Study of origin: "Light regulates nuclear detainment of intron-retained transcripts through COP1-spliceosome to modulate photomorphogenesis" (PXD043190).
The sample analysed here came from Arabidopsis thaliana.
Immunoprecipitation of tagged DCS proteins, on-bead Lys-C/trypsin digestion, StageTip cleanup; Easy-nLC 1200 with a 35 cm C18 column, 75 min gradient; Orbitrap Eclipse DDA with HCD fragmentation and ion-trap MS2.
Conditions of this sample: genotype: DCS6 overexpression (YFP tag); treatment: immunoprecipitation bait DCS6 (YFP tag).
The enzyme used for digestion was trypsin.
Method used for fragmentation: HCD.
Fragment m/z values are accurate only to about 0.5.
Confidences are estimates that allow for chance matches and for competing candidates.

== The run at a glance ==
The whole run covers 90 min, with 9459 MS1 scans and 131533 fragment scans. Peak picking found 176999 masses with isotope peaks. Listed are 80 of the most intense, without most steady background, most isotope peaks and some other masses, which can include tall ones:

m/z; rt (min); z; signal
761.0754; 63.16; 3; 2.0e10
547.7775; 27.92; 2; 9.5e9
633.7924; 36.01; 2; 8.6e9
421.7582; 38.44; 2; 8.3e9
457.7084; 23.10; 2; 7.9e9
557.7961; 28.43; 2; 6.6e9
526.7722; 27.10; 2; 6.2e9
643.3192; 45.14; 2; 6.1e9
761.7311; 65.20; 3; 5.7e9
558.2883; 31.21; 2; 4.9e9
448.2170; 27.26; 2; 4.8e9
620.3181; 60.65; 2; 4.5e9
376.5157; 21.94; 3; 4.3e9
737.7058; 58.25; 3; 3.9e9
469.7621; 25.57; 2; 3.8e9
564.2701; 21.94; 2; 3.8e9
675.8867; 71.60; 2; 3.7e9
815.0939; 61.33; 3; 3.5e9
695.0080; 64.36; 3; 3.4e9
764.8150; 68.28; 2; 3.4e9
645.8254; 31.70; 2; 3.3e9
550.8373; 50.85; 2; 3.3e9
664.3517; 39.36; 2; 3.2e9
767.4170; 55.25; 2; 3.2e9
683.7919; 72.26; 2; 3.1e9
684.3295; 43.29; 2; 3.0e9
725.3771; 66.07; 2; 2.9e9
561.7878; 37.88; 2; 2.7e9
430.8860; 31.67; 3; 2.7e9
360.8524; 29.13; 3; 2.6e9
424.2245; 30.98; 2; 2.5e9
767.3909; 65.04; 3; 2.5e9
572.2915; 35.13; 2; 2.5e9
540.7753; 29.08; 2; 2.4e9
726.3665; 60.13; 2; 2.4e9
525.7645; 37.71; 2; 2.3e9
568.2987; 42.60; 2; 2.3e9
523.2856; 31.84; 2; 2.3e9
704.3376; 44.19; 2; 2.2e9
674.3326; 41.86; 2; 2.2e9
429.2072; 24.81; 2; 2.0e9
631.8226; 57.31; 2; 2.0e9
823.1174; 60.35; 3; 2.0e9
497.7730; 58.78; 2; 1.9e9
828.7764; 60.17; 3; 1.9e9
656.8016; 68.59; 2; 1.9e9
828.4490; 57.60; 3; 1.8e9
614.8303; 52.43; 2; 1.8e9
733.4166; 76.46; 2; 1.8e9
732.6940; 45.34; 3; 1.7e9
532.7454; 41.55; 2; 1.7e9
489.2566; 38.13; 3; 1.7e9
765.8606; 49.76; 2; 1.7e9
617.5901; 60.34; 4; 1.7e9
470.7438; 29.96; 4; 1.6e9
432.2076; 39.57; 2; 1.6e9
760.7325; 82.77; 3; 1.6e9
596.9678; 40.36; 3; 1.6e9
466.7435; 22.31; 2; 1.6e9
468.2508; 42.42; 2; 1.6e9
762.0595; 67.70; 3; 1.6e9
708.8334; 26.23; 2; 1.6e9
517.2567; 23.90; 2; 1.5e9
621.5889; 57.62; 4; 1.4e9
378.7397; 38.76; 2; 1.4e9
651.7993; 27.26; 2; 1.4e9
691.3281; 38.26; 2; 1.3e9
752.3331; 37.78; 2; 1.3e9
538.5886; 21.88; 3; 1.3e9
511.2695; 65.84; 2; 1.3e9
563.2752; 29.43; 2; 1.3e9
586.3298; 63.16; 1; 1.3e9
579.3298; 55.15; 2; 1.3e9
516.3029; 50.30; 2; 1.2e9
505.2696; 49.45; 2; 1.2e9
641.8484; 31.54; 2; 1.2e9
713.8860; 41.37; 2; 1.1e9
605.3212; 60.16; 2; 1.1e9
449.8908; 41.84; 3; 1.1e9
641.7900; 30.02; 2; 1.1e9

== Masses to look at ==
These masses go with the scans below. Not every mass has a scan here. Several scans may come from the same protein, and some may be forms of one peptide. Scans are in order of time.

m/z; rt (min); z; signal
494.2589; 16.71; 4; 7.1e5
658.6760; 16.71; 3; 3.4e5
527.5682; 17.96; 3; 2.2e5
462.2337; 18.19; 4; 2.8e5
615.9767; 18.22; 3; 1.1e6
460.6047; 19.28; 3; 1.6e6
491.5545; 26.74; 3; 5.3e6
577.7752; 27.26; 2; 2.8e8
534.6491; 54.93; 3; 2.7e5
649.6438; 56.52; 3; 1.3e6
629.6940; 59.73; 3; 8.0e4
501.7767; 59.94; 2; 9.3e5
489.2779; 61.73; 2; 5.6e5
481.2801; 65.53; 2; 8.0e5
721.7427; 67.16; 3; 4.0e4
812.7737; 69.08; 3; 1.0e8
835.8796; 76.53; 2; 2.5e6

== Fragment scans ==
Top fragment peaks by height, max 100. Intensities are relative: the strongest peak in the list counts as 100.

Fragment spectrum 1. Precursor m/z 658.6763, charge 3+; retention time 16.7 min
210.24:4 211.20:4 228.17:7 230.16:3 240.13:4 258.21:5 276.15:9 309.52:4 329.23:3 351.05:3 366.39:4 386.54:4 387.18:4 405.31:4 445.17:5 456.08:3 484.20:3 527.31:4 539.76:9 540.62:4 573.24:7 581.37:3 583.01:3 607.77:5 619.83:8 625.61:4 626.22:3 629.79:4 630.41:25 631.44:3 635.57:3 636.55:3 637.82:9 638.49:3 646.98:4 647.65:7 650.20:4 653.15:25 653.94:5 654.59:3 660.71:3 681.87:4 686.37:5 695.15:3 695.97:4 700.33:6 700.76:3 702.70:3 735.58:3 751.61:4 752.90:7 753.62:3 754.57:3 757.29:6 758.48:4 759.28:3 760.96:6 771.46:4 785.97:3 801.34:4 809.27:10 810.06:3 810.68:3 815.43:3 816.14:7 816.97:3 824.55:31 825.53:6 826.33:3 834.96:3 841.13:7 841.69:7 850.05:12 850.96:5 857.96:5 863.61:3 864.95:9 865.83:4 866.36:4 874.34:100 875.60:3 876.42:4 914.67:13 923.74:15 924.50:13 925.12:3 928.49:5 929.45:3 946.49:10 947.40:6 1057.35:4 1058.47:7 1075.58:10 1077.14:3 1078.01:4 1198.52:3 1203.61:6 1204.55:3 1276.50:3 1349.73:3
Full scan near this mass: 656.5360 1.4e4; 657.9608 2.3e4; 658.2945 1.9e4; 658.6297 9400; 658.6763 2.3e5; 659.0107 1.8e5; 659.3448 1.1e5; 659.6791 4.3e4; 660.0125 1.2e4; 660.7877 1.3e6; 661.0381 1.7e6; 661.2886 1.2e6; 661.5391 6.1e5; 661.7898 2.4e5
Peak annotations: 276.15 = y2 +EK | 630.41 = y5 +PKE | 946.49 = y8 +STK | 1075.58 = y9 +E | 1203.61 = y10 +Q | 637.82 = y11++ +A | 824.55 = y15++ | 874.34 = y16++ +V | 923.74 = y17++ +V | 228.17 = b2 +KV | 700.33 = b7 | 771.46 = b8 +A | 850.05 = b16++ | 387.18 = y3-H2O | 928.49 = y8-H2O | 864.95 = y16-H2O++ | 914.67 = b17++ or y17-H2O++ | 631.44 = y5 isotope | 947.40 = y8 isotope | 1204.55 = y10 isotope
Likeliest peptide: KVVGSDNAQESTKPKEEK
Match probability: 0.99
Not ruled out: none
Source protein: Sister chromatid cohesion protein PDS5 homolog C (PDS5C, Q8GUP3)

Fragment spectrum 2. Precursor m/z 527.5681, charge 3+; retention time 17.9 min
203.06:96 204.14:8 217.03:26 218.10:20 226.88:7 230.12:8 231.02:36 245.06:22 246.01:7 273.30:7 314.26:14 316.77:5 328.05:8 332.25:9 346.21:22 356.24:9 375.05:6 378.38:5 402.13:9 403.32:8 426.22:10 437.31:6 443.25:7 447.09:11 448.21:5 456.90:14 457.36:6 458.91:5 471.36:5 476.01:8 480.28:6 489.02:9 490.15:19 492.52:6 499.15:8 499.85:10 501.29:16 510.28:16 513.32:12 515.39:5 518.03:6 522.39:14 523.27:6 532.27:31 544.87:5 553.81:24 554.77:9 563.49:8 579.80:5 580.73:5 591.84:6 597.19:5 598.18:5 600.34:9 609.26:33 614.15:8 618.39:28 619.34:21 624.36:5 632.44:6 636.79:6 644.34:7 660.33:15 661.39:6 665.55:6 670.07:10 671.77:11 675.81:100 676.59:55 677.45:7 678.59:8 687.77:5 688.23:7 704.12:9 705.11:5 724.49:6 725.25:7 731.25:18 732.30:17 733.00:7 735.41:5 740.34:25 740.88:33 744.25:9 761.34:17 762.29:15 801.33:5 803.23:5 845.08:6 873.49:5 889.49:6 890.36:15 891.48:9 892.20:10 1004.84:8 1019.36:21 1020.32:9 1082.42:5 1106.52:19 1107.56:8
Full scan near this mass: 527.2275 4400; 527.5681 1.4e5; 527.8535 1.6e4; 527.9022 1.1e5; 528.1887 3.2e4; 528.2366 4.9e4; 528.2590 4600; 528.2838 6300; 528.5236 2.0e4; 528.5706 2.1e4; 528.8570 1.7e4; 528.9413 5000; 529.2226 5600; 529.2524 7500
Peak annotations: 218.10 = y2 +AK | 332.25 = y3 +N | 532.27 = y5 +EA | 660.33 = y6 +K | 761.34 = y7 +T | 890.36 = y8 +E | 1019.36 = y9 +E | 510.28 = y9++ | 1106.52 = y10 +S | 553.81 = y10++ | 618.39 = y11++ +E | 675.81 = y12++ +D | 740.34 = y13++ +E | 231.02 = b2 +TE | 609.26 = y11-H2O++ | 328.05 = b3-H2O | 203.06 = a2 | 447.09 = a4 | 346.21 = b3 or b6++ | 661.39 = y6 isotope | 891.48 = y8 isotope | 1020.32 = y9 isotope | 1107.56 = y10 isotope
Likeliest peptide: TEDESEETKEANAK
Match probability: 0.99
Not ruled out: none
Source protein: Small RNA degrading nuclease 3 (SDN3, Q8RXK2)

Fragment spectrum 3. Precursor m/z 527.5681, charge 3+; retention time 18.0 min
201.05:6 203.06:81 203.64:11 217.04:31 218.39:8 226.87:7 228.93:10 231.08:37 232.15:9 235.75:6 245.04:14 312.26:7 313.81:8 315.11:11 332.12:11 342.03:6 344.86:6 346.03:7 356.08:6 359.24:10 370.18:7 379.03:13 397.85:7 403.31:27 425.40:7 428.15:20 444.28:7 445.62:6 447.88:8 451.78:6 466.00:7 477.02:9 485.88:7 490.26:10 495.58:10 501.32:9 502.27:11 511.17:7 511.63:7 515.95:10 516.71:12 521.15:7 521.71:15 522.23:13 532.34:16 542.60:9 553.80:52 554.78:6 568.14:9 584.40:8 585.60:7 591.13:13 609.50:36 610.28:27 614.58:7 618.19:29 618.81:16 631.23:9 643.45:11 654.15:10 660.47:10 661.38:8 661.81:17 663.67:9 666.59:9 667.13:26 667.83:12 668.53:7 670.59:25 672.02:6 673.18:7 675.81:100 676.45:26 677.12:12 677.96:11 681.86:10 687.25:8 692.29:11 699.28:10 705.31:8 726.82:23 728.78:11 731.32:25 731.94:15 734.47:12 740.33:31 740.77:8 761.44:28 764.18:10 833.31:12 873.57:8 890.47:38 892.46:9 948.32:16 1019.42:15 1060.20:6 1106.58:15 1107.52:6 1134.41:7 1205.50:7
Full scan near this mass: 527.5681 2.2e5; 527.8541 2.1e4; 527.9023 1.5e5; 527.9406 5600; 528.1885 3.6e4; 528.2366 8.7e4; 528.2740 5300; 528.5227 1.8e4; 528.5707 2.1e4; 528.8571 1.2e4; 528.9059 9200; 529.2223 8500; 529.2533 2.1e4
The same precursor as scan 2 and at about the same time. Recurring here: scan 2's y5, y6, y7, y8, y10, y10++, y12++ and y13++.
Peak annotations: 332.12 = y3 +NAK | 403.31 = y4 +A | 532.34 = y5 +E | 660.47 = y6 +K | 761.44 = y7 +T | 890.47 = y8 +E | 1106.58 = y10 +SE | 553.80 = y10++ | 675.81 = y12++ +DE | 740.33 = y13++ +E | 231.08 = b2 +TE | 201.05 = y2-NH3 | 609.50 = y11-H2O++ | 203.06 = a2 | 521.71 = prec-H2O+++ | 1107.52 = y10 isotope
Likeliest peptide: TEDESEETKEANAK
Match probability: 0.99
Not ruled out: none
Source protein: Small RNA degrading nuclease 3 (SDN3, Q8RXK2)

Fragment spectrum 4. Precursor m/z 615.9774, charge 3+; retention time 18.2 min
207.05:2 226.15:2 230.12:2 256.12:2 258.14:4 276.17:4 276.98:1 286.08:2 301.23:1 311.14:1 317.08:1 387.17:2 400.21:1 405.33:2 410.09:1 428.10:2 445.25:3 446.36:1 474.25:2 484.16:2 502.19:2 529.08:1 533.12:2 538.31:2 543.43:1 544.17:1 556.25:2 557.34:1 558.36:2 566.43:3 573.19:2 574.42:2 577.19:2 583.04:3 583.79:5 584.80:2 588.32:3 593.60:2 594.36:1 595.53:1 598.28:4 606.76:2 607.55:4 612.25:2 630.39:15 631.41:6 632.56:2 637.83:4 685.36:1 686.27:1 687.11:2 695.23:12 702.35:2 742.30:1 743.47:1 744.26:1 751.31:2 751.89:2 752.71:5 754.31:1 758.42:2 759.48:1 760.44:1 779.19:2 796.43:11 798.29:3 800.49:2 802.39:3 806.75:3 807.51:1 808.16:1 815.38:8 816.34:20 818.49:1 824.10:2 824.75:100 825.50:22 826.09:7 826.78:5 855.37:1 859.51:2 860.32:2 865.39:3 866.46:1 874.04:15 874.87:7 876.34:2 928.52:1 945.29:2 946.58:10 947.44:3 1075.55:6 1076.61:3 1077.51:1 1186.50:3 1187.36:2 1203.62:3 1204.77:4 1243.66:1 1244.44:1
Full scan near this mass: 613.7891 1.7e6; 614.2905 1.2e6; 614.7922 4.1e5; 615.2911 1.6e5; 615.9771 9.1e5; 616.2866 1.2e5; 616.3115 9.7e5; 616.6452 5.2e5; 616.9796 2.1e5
Against scan 1, this peptide measures about 128.10 Da lighter. Recurring here: that scan's y2, y5, y8, y9, y10, y11++, y15++ and y16++.
Peak annotations: 276.17 = y2 +EK | 630.39 = y5 +PKE | 758.42 = y6 +K | 946.58 = y8 +ST | 1075.55 = y9 +E | 1203.62 = y10 +Q | 637.83 = y11++ +A | 695.23 = y12++ +N | 824.75 = y15++ +GSD | 874.04 = y16++ +V | 815.38 = y15-H2O++ | 816.34 = y15-NH3++ | 631.41 = y5 isotope | 759.48 = y6 isotope | 947.44 = y8 isotope | 1076.61 = y9 isotope
Likeliest peptide: VVGSDNAQESTKPKEEK
Match probability: 0.99
Not ruled out: none
Source protein: Sister chromatid cohesion protein PDS5 homolog C (PDS5C, Q8GUP3)

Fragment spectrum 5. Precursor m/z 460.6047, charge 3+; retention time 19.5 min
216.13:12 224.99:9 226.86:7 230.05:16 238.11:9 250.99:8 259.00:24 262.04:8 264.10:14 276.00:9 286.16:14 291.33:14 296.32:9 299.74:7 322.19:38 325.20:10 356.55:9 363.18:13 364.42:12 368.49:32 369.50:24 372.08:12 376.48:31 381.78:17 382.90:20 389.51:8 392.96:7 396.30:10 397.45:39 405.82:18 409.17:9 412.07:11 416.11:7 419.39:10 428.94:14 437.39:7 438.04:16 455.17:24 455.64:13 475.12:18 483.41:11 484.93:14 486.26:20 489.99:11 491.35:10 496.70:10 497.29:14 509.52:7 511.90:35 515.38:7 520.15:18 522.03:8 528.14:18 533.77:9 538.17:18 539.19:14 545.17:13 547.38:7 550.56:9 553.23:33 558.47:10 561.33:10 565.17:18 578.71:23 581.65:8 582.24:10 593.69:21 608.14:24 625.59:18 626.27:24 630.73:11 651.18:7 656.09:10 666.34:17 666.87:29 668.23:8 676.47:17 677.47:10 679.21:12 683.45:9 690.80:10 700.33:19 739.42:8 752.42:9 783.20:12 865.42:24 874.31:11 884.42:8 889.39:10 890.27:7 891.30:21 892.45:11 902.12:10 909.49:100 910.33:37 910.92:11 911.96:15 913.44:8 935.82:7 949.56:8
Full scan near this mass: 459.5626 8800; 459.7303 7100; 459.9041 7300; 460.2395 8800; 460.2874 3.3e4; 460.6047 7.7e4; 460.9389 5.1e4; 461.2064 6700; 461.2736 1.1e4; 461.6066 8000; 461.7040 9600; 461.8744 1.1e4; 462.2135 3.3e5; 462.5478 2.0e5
Peak annotations: none made
Likeliest peptide: not identified

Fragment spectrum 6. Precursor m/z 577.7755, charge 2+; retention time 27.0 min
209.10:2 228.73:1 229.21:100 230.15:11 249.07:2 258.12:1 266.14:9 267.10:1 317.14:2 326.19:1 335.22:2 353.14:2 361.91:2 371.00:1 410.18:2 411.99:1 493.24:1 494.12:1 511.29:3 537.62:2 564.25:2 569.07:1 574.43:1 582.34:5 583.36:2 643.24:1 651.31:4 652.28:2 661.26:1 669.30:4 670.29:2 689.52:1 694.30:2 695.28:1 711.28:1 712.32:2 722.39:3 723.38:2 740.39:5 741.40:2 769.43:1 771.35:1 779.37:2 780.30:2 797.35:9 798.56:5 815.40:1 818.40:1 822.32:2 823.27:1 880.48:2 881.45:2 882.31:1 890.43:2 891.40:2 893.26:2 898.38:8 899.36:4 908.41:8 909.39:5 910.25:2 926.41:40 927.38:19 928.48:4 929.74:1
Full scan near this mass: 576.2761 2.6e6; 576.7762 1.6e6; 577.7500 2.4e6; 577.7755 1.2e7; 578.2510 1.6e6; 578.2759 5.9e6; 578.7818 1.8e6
Peak annotations: none made
Likeliest peptide: no peptide assigned

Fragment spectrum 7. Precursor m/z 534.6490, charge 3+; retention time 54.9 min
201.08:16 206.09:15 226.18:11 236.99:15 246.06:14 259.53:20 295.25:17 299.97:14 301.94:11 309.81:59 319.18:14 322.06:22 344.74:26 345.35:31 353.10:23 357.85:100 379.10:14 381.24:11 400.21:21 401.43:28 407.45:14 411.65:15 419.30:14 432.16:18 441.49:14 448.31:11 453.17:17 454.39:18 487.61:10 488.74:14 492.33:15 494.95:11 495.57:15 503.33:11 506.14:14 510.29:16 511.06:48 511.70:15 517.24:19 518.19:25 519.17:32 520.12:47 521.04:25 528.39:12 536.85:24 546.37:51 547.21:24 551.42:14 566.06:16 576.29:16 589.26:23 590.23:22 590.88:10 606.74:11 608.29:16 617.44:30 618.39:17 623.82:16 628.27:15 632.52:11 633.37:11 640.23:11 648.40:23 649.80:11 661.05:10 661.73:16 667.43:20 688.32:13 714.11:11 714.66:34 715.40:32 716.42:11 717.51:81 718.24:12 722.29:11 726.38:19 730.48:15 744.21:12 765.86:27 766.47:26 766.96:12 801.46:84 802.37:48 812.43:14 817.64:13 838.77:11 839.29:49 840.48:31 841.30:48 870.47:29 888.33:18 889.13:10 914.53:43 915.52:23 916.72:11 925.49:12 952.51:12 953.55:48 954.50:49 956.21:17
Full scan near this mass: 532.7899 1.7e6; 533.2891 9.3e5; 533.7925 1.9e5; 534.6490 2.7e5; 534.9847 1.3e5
Peak annotations: 319.18 = y3 +ATK | 546.37 = y6 +GGL | 617.44 = y7 +A | 357.85 = y8++ +P | 801.46 = y9 +S | 914.53 = y10 +I | 632.52 = y13++ +LHV | 661.05 = y14++ +G | 717.51 = y15++ +L | 511.06 = y16+++ +P | 295.25 = b6++ | 344.74 = b7++ +V | 401.43 = y9++ or b8++ | 547.21 = y6 isotope | 802.37 = y9 isotope | 915.52 = y10 isotope
Likeliest peptide: APLGLHVISPAGGLATK
Match probability: 0.99
Not ruled out: none
Source protein: Protein STRICTOSIDINE SYNTHASE-LIKE 12 (SSL12, P94111)

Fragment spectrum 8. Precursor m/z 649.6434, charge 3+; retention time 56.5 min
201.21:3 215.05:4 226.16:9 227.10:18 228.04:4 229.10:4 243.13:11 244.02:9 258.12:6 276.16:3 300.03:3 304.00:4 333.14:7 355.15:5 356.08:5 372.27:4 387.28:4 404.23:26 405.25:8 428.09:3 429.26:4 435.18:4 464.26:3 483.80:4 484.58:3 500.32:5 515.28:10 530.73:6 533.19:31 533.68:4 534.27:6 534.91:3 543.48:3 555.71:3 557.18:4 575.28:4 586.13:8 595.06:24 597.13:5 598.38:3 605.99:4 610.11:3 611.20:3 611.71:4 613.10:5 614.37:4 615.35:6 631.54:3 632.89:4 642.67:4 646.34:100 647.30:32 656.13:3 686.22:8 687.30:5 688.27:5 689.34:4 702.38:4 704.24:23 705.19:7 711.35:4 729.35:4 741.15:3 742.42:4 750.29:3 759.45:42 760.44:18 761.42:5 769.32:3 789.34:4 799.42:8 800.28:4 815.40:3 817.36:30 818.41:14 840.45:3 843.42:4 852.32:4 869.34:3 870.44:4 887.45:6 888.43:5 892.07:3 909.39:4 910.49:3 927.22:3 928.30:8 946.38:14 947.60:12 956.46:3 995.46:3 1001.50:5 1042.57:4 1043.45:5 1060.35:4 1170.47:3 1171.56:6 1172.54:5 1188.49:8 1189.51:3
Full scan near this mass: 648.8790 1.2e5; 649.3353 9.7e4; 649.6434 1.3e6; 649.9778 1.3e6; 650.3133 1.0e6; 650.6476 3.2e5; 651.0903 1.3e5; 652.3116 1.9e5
Peak annotations: 276.16 = y2 +EK | 333.14 = y3 +G | 404.23 = y4 +A | 533.19 = y5 +E | 646.34 = y6 +I | 759.45 = y7 +I | 887.45 = y8 +Q | 1001.50 = y9 +N | 909.39 = y16++ | 575.28 = b5 | 704.24 = b6 +E | 817.36 = b7 +L | 946.38 = b8 +E | 1060.35 = b9 +N | 530.73 = b9++ | 1188.49 = b10 +Q | 595.06 = b10++ | 515.28 = y5-H2O | 227.10 = b2-H2O | 686.22 = b6-H2O | 928.30 = b8-H2O | 586.13 = b10-H2O++ or b10-NH3++ | 405.25 = y4 isotope | 647.30 = y6 isotope | 705.19 = b6 isotope | 760.44 = y7 isotope | 818.41 = b7 isotope | 1189.51 = b10 isotope
Likeliest peptide: (+42.01)-SDSDKELENQIIEAGEK
Match probability: 0.99
Not ruled out: none
Source protein: Sister chromatid cohesion protein PDS5 homolog C (PDS5C, Q8GUP3)

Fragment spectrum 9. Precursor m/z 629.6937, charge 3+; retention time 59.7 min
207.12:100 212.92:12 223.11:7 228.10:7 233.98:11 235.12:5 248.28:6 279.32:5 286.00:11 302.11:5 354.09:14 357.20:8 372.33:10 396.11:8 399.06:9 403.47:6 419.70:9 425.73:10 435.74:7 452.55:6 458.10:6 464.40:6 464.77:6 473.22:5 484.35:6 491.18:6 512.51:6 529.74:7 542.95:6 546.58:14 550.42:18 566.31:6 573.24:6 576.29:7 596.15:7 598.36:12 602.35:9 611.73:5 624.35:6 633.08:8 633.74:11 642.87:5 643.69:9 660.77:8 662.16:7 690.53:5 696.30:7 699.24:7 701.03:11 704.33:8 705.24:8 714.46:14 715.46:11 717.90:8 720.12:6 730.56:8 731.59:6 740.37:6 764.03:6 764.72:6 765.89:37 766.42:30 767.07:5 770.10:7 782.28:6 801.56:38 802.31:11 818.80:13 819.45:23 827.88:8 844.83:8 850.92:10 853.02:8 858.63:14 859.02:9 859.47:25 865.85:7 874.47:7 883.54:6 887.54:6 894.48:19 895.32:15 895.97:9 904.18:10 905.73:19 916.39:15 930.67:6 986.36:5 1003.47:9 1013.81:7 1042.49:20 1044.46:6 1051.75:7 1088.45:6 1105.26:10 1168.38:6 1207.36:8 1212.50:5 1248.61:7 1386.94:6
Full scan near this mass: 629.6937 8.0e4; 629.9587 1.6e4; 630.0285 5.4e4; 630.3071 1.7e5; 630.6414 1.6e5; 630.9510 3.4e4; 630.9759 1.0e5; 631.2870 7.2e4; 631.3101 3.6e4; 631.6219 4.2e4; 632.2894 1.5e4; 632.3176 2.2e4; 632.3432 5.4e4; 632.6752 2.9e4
Relative to scan 7, this peptide measures about 285.13 Da heavier. Recurring here: that scan's y6, y9 and y14++.
Peak annotations: 248.28 = y2 +TK | 546.58 = y6 | 714.46 = y8 +PA | 801.56 = y9 +S | 1013.81 = y11 +VI | 660.77 = y14++ +GLH | 765.89 = y16++ +PL | 859.47 = y18++ +DA | 894.48 = y19++ +A | 286.00 = b3 +VAD | 357.20 = b4 +A | 624.35 = b7 +PLG | 874.47 = b9 +LH
Likeliest peptide: VADAPLGLHVISPAGGLATK
Match probability: 0.99
Not ruled out: none
Source protein: Protein STRICTOSIDINE SYNTHASE-LIKE 12 (SSL12, P94111)

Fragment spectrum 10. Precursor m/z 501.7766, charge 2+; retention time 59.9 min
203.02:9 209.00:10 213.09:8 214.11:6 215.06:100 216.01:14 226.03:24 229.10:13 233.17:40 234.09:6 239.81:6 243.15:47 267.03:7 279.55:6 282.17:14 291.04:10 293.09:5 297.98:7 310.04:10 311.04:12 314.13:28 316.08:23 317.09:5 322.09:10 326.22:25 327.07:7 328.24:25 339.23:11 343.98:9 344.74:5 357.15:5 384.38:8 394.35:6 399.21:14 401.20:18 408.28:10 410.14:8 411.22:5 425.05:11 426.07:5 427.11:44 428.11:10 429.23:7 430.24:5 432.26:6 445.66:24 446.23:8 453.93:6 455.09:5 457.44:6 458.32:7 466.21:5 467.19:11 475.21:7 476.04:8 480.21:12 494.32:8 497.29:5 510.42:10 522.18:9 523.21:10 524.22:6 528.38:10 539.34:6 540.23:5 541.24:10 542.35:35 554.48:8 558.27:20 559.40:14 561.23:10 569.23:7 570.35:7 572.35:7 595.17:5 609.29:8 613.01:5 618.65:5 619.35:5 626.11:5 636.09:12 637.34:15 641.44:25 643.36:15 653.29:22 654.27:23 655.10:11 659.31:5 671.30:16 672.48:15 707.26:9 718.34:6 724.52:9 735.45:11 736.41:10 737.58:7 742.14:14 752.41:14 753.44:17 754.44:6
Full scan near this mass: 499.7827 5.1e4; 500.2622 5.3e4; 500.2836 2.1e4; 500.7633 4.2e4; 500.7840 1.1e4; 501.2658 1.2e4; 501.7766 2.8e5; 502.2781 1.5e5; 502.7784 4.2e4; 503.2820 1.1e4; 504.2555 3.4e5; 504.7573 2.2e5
Peak annotations: none made
Likeliest peptide: no reliable match

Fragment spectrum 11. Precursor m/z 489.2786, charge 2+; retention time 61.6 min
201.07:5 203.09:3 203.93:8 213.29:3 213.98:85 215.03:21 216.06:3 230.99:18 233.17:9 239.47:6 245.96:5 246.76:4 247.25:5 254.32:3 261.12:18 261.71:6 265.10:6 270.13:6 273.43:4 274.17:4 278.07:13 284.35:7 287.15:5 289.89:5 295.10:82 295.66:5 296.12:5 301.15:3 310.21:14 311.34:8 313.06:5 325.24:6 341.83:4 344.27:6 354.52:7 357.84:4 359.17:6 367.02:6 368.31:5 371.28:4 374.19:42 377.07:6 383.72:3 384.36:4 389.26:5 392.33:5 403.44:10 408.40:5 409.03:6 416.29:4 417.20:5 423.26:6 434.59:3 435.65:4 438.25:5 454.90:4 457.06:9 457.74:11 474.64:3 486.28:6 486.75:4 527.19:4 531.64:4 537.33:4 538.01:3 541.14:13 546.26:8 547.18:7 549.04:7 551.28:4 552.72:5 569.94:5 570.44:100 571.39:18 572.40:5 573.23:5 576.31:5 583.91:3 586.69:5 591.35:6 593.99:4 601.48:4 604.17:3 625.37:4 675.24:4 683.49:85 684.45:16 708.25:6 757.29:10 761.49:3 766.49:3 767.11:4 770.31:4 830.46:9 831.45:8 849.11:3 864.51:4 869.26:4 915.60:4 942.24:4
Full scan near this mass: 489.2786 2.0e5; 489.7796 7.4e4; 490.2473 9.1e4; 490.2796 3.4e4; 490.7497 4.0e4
Peak annotations: 261.12 = y3 +GGK | 374.19 = y4 +I | 570.44 = y6 +PV | 683.49 = y7 +I | 830.46 = y8 +M(+15.99) | 295.10 = b2 +FM(+15.99) | 278.07 = b2-NH3 | 571.39 = y6 isotope | 684.45 = y7 isotope
Likeliest peptide: FM(+15.99)IPVIGGK
Match probability: 0.99
Not ruled out: none
Source protein: High mobility group B protein 9 (HMGB9, Q9SGS2)

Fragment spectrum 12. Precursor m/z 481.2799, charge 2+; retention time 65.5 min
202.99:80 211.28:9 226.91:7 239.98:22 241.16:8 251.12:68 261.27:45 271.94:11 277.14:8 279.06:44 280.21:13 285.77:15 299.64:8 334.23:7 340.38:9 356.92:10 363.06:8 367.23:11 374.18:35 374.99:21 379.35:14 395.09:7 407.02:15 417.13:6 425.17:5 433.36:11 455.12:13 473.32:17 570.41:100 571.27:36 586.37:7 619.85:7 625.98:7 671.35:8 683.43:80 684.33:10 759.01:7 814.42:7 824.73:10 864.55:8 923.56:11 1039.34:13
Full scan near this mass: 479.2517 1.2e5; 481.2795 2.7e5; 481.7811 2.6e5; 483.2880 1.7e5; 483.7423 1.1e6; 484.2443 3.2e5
Against scan 11, the neutral mass is about 16.00 Da lighter. Recurring here: scan 11's y3, y4, y6 and y7. Moved by the same mass: that scan's b2 to 279.06, y8 to 814.42.
Peak annotations: 261.27 = y3 +GGK | 374.18 = y4 +I | 473.32 = y5 +V | 570.41 = y6 +P | 285.77 = y6++ | 683.43 = y7 +I | 814.42 = y8 +M | 279.06 = b2 +FM | 251.12 = a2 | 571.27 = y6 isotope | 684.33 = y7 isotope
Likeliest peptide: FMIPVIGGK
Match probability: 0.99
Not ruled out: none
Source protein: High mobility group B protein 9 (HMGB9, Q9SGS2)

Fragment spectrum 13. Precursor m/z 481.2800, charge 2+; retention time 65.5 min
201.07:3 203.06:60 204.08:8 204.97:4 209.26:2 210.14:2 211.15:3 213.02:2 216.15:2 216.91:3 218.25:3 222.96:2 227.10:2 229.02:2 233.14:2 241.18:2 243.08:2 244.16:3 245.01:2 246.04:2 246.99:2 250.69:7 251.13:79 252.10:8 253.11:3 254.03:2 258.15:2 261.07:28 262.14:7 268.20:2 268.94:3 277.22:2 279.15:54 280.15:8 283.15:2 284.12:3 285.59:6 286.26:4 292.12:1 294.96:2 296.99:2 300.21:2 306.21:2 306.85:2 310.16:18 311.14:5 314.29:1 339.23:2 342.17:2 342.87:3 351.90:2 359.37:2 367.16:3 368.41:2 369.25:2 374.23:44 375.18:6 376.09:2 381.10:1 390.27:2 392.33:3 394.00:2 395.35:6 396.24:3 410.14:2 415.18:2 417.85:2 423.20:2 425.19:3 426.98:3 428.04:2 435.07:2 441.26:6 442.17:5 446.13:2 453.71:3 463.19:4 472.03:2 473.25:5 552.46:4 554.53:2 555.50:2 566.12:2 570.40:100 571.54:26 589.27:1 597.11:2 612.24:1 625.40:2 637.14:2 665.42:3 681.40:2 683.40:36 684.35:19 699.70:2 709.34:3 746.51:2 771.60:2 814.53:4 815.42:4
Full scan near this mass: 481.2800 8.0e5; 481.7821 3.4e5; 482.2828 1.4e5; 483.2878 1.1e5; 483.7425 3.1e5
The same precursor as scan 12 and at about the same time. The peaks in common include that scan's b2, y4, y5, y6, y7 and y8.
Peak annotations: 204.08 = y2 +GK | 374.23 = y4 +IG | 473.25 = y5 +V | 570.40 = y6 +P | 683.40 = y7 +I | 814.53 = y8 +M | 279.15 = b2 +FM | 243.08 = y3-H2O | 251.13 = a2 | 261.07 = b2-H2O or y3 | 375.18 = y4 isotope | 571.54 = y6 isotope | 684.35 = y7 isotope
Likeliest peptide: FMIPVIGGK
Match probability: 0.99
Not ruled out: none
Source protein: High mobility group B protein 9 (HMGB9, Q9SGS2)

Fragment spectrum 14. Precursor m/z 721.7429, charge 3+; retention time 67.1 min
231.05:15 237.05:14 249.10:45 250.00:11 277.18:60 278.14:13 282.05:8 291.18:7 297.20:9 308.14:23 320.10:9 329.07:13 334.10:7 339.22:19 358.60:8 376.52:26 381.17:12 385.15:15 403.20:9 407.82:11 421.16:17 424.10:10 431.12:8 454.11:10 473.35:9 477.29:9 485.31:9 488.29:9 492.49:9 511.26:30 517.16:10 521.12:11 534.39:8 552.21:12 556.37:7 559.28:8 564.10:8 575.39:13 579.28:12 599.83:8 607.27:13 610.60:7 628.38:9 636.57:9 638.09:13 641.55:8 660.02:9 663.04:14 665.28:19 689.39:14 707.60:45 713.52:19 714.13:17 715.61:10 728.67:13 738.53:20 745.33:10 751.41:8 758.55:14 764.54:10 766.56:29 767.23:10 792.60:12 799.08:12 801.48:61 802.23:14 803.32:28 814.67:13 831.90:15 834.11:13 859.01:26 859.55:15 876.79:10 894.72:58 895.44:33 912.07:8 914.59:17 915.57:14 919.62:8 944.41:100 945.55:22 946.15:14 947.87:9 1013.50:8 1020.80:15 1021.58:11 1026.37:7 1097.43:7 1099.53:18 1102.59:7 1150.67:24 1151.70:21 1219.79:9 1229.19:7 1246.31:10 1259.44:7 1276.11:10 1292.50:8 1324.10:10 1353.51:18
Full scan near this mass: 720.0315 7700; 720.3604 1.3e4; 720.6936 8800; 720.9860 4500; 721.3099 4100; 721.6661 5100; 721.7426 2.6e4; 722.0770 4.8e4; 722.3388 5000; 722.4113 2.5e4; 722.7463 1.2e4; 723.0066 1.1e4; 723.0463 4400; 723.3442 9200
Peak annotations: 801.48 = y9 | 914.59 = y10 +I | 859.01 = y18++ | 894.72 = y19++ +A | 944.41 = y20++ +V | 277.18 = b2 +LY | 249.10 = a2 | 1013.50 = b10 or y11 | 1150.67 = y12 or b11
Likeliest peptide: LYVADAPLGLHVISPAGGLATK
Match probability: 0.50
Not ruled out: other (prob. 0.50)
Source protein: Protein STRICTOSIDINE SYNTHASE-LIKE 12 (SSL12, P94111), if the peptide is right

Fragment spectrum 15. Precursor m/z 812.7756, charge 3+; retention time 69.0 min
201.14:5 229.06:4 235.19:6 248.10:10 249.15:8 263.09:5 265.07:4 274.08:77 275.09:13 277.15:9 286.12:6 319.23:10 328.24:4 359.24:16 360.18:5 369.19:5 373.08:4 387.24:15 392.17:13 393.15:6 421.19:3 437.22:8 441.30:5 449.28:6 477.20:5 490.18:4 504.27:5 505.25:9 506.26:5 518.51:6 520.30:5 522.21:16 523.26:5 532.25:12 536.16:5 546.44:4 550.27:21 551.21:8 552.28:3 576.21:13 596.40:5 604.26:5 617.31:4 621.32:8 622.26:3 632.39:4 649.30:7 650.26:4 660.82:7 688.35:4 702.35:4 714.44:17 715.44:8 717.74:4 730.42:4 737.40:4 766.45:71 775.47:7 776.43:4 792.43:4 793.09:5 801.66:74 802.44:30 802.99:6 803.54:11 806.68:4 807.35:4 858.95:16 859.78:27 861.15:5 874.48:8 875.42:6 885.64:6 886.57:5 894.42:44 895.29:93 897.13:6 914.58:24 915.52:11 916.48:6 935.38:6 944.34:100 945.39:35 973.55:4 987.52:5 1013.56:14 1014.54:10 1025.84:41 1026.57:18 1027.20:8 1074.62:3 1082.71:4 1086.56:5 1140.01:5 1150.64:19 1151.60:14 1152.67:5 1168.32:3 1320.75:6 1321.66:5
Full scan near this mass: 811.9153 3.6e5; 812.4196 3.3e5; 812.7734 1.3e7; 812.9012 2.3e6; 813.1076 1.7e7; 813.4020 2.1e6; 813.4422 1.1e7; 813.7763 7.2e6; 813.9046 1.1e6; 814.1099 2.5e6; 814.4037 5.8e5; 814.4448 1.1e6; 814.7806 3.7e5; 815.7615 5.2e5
Compared with scan 9, the neutral mass is about 549.25 Da heavier. Recurring here: scan 9's y2, y6, y8, y11 and y19++.
Peak annotations: 248.10 = y2 +TK | 319.23 = y3 +A | 546.44 = y6 +GGL | 617.31 = y7 +A | 714.44 = y8 +P | 914.58 = y10 +IS | 1013.56 = y11 +V | 1150.64 = y12 +H | 576.21 = y12++ | 1320.75 = y14 +GL | 766.45 = y16++ +PL | 801.66 = y17++ +A | 858.95 = y18++ +D | 894.42 = y19++ +A | 944.34 = y20++ +V | 1025.84 = y21++ +Y | 1168.32 = y24++ +GDL | 274.08 = b3 +TGD | 387.24 = b4 +L | 550.27 = b5 +Y | 649.30 = b6 +V | 369.19 = b4-H2O | 532.25 = b5-H2O | 702.35 = b7-H2O | 359.24 = a4 | 522.21 = a5 | 551.21 = b5 isotope | 650.26 = b6 isotope | 715.44 = y8 isotope | 915.52 = y10 isotope | 1014.54 = y11 isotope | 1151.60 = y12 isotope | 1321.66 = y14 isotope
Likeliest peptide: TGDLYVADAPLGLHVISPAGGLATK
Match probability: 0.99
Not ruled out: none
Source protein: Protein STRICTOSIDINE SYNTHASE-LIKE 12 (SSL12, P94111)

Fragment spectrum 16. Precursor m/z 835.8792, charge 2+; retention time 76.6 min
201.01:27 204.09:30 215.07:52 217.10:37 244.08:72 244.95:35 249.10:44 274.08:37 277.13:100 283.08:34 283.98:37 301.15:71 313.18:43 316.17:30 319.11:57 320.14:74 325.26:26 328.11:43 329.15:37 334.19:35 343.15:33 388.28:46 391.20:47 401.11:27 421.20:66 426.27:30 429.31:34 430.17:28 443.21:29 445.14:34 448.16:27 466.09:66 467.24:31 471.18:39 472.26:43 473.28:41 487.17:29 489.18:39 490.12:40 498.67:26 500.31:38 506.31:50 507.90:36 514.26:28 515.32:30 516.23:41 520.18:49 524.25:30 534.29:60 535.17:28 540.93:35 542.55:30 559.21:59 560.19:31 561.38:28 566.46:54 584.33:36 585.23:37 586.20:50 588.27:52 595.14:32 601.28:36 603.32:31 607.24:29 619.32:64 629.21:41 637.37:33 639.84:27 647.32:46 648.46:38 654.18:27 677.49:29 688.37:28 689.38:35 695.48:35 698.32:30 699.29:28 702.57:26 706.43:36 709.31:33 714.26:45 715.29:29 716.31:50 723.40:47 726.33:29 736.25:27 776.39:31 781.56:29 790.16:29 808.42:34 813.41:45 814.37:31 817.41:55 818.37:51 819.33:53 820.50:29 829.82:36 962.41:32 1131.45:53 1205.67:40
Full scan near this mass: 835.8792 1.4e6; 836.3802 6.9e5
Peak annotations: 319.11 = y3 +EGN | 466.09 = y4 +F | 595.14 = y5 +E | 709.31 = y6 +N | 808.42 = y7 +V | 320.14 = b3 +FGD | 421.20 = b4 +T | 534.29 = b5 +L | 647.32 = b6 +L | 962.41 = b9 +SEV | 448.16 = y4-H2O | 516.23 = b5-H2O | 535.17 = b5 isotope
Likeliest peptide: FGDTLLSEVNEFEGN
Match probability: 0.98
Not ruled out: none
Source protein: Protein STRICTOSIDINE SYNTHASE-LIKE 12 (SSL12, P94111)

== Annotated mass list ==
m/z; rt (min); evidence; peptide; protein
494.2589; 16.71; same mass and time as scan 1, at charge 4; KVVGSDNAQESTKPKEEK; PDS5C
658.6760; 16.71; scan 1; KVVGSDNAQESTKPKEEK; PDS5C
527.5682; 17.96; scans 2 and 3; TEDESEETKEANAK; SDN3
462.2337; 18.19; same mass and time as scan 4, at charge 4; VVGSDNAQESTKPKEEK; PDS5C
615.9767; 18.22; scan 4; VVGSDNAQESTKPKEEK; PDS5C
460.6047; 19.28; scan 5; no label; -
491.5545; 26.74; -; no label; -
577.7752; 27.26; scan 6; no label; -
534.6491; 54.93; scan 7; APLGLHVISPAGGLATK; SSL12
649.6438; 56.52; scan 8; (+42.01)-SDSDKELENQIIEAGEK; PDS5C
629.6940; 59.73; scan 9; VADAPLGLHVISPAGGLATK; SSL12
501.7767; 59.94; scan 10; no label; -
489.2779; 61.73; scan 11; FM(+15.99)IPVIGGK; HMGB9
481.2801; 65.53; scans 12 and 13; FMIPVIGGK; HMGB9
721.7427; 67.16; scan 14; LYVADAPLGLHVISPAGGLATK (only a guess); SSL12, if the peptide is right
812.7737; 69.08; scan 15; TGDLYVADAPLGLHVISPAGGLATK; SSL12
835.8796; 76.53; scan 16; FGDTLLSEVNEFEGN; SSL12

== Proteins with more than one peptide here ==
- Scans 1, 4 and 8: 3 peptides of Sister chromatid cohesion protein PDS5 homolog C (PDS5C, Q8GUP3). These scans cover residues 2-18 and 524-541 of its 873 residues.
- Scans 7, 9, 15 and 16: 4 peptides of Protein STRICTOSIDINE SYNTHASE-LIKE 12 (SSL12, P94111). These scans cover residues 108-132 and 297-311 of its 335 residues. Scan 14 may belong here too.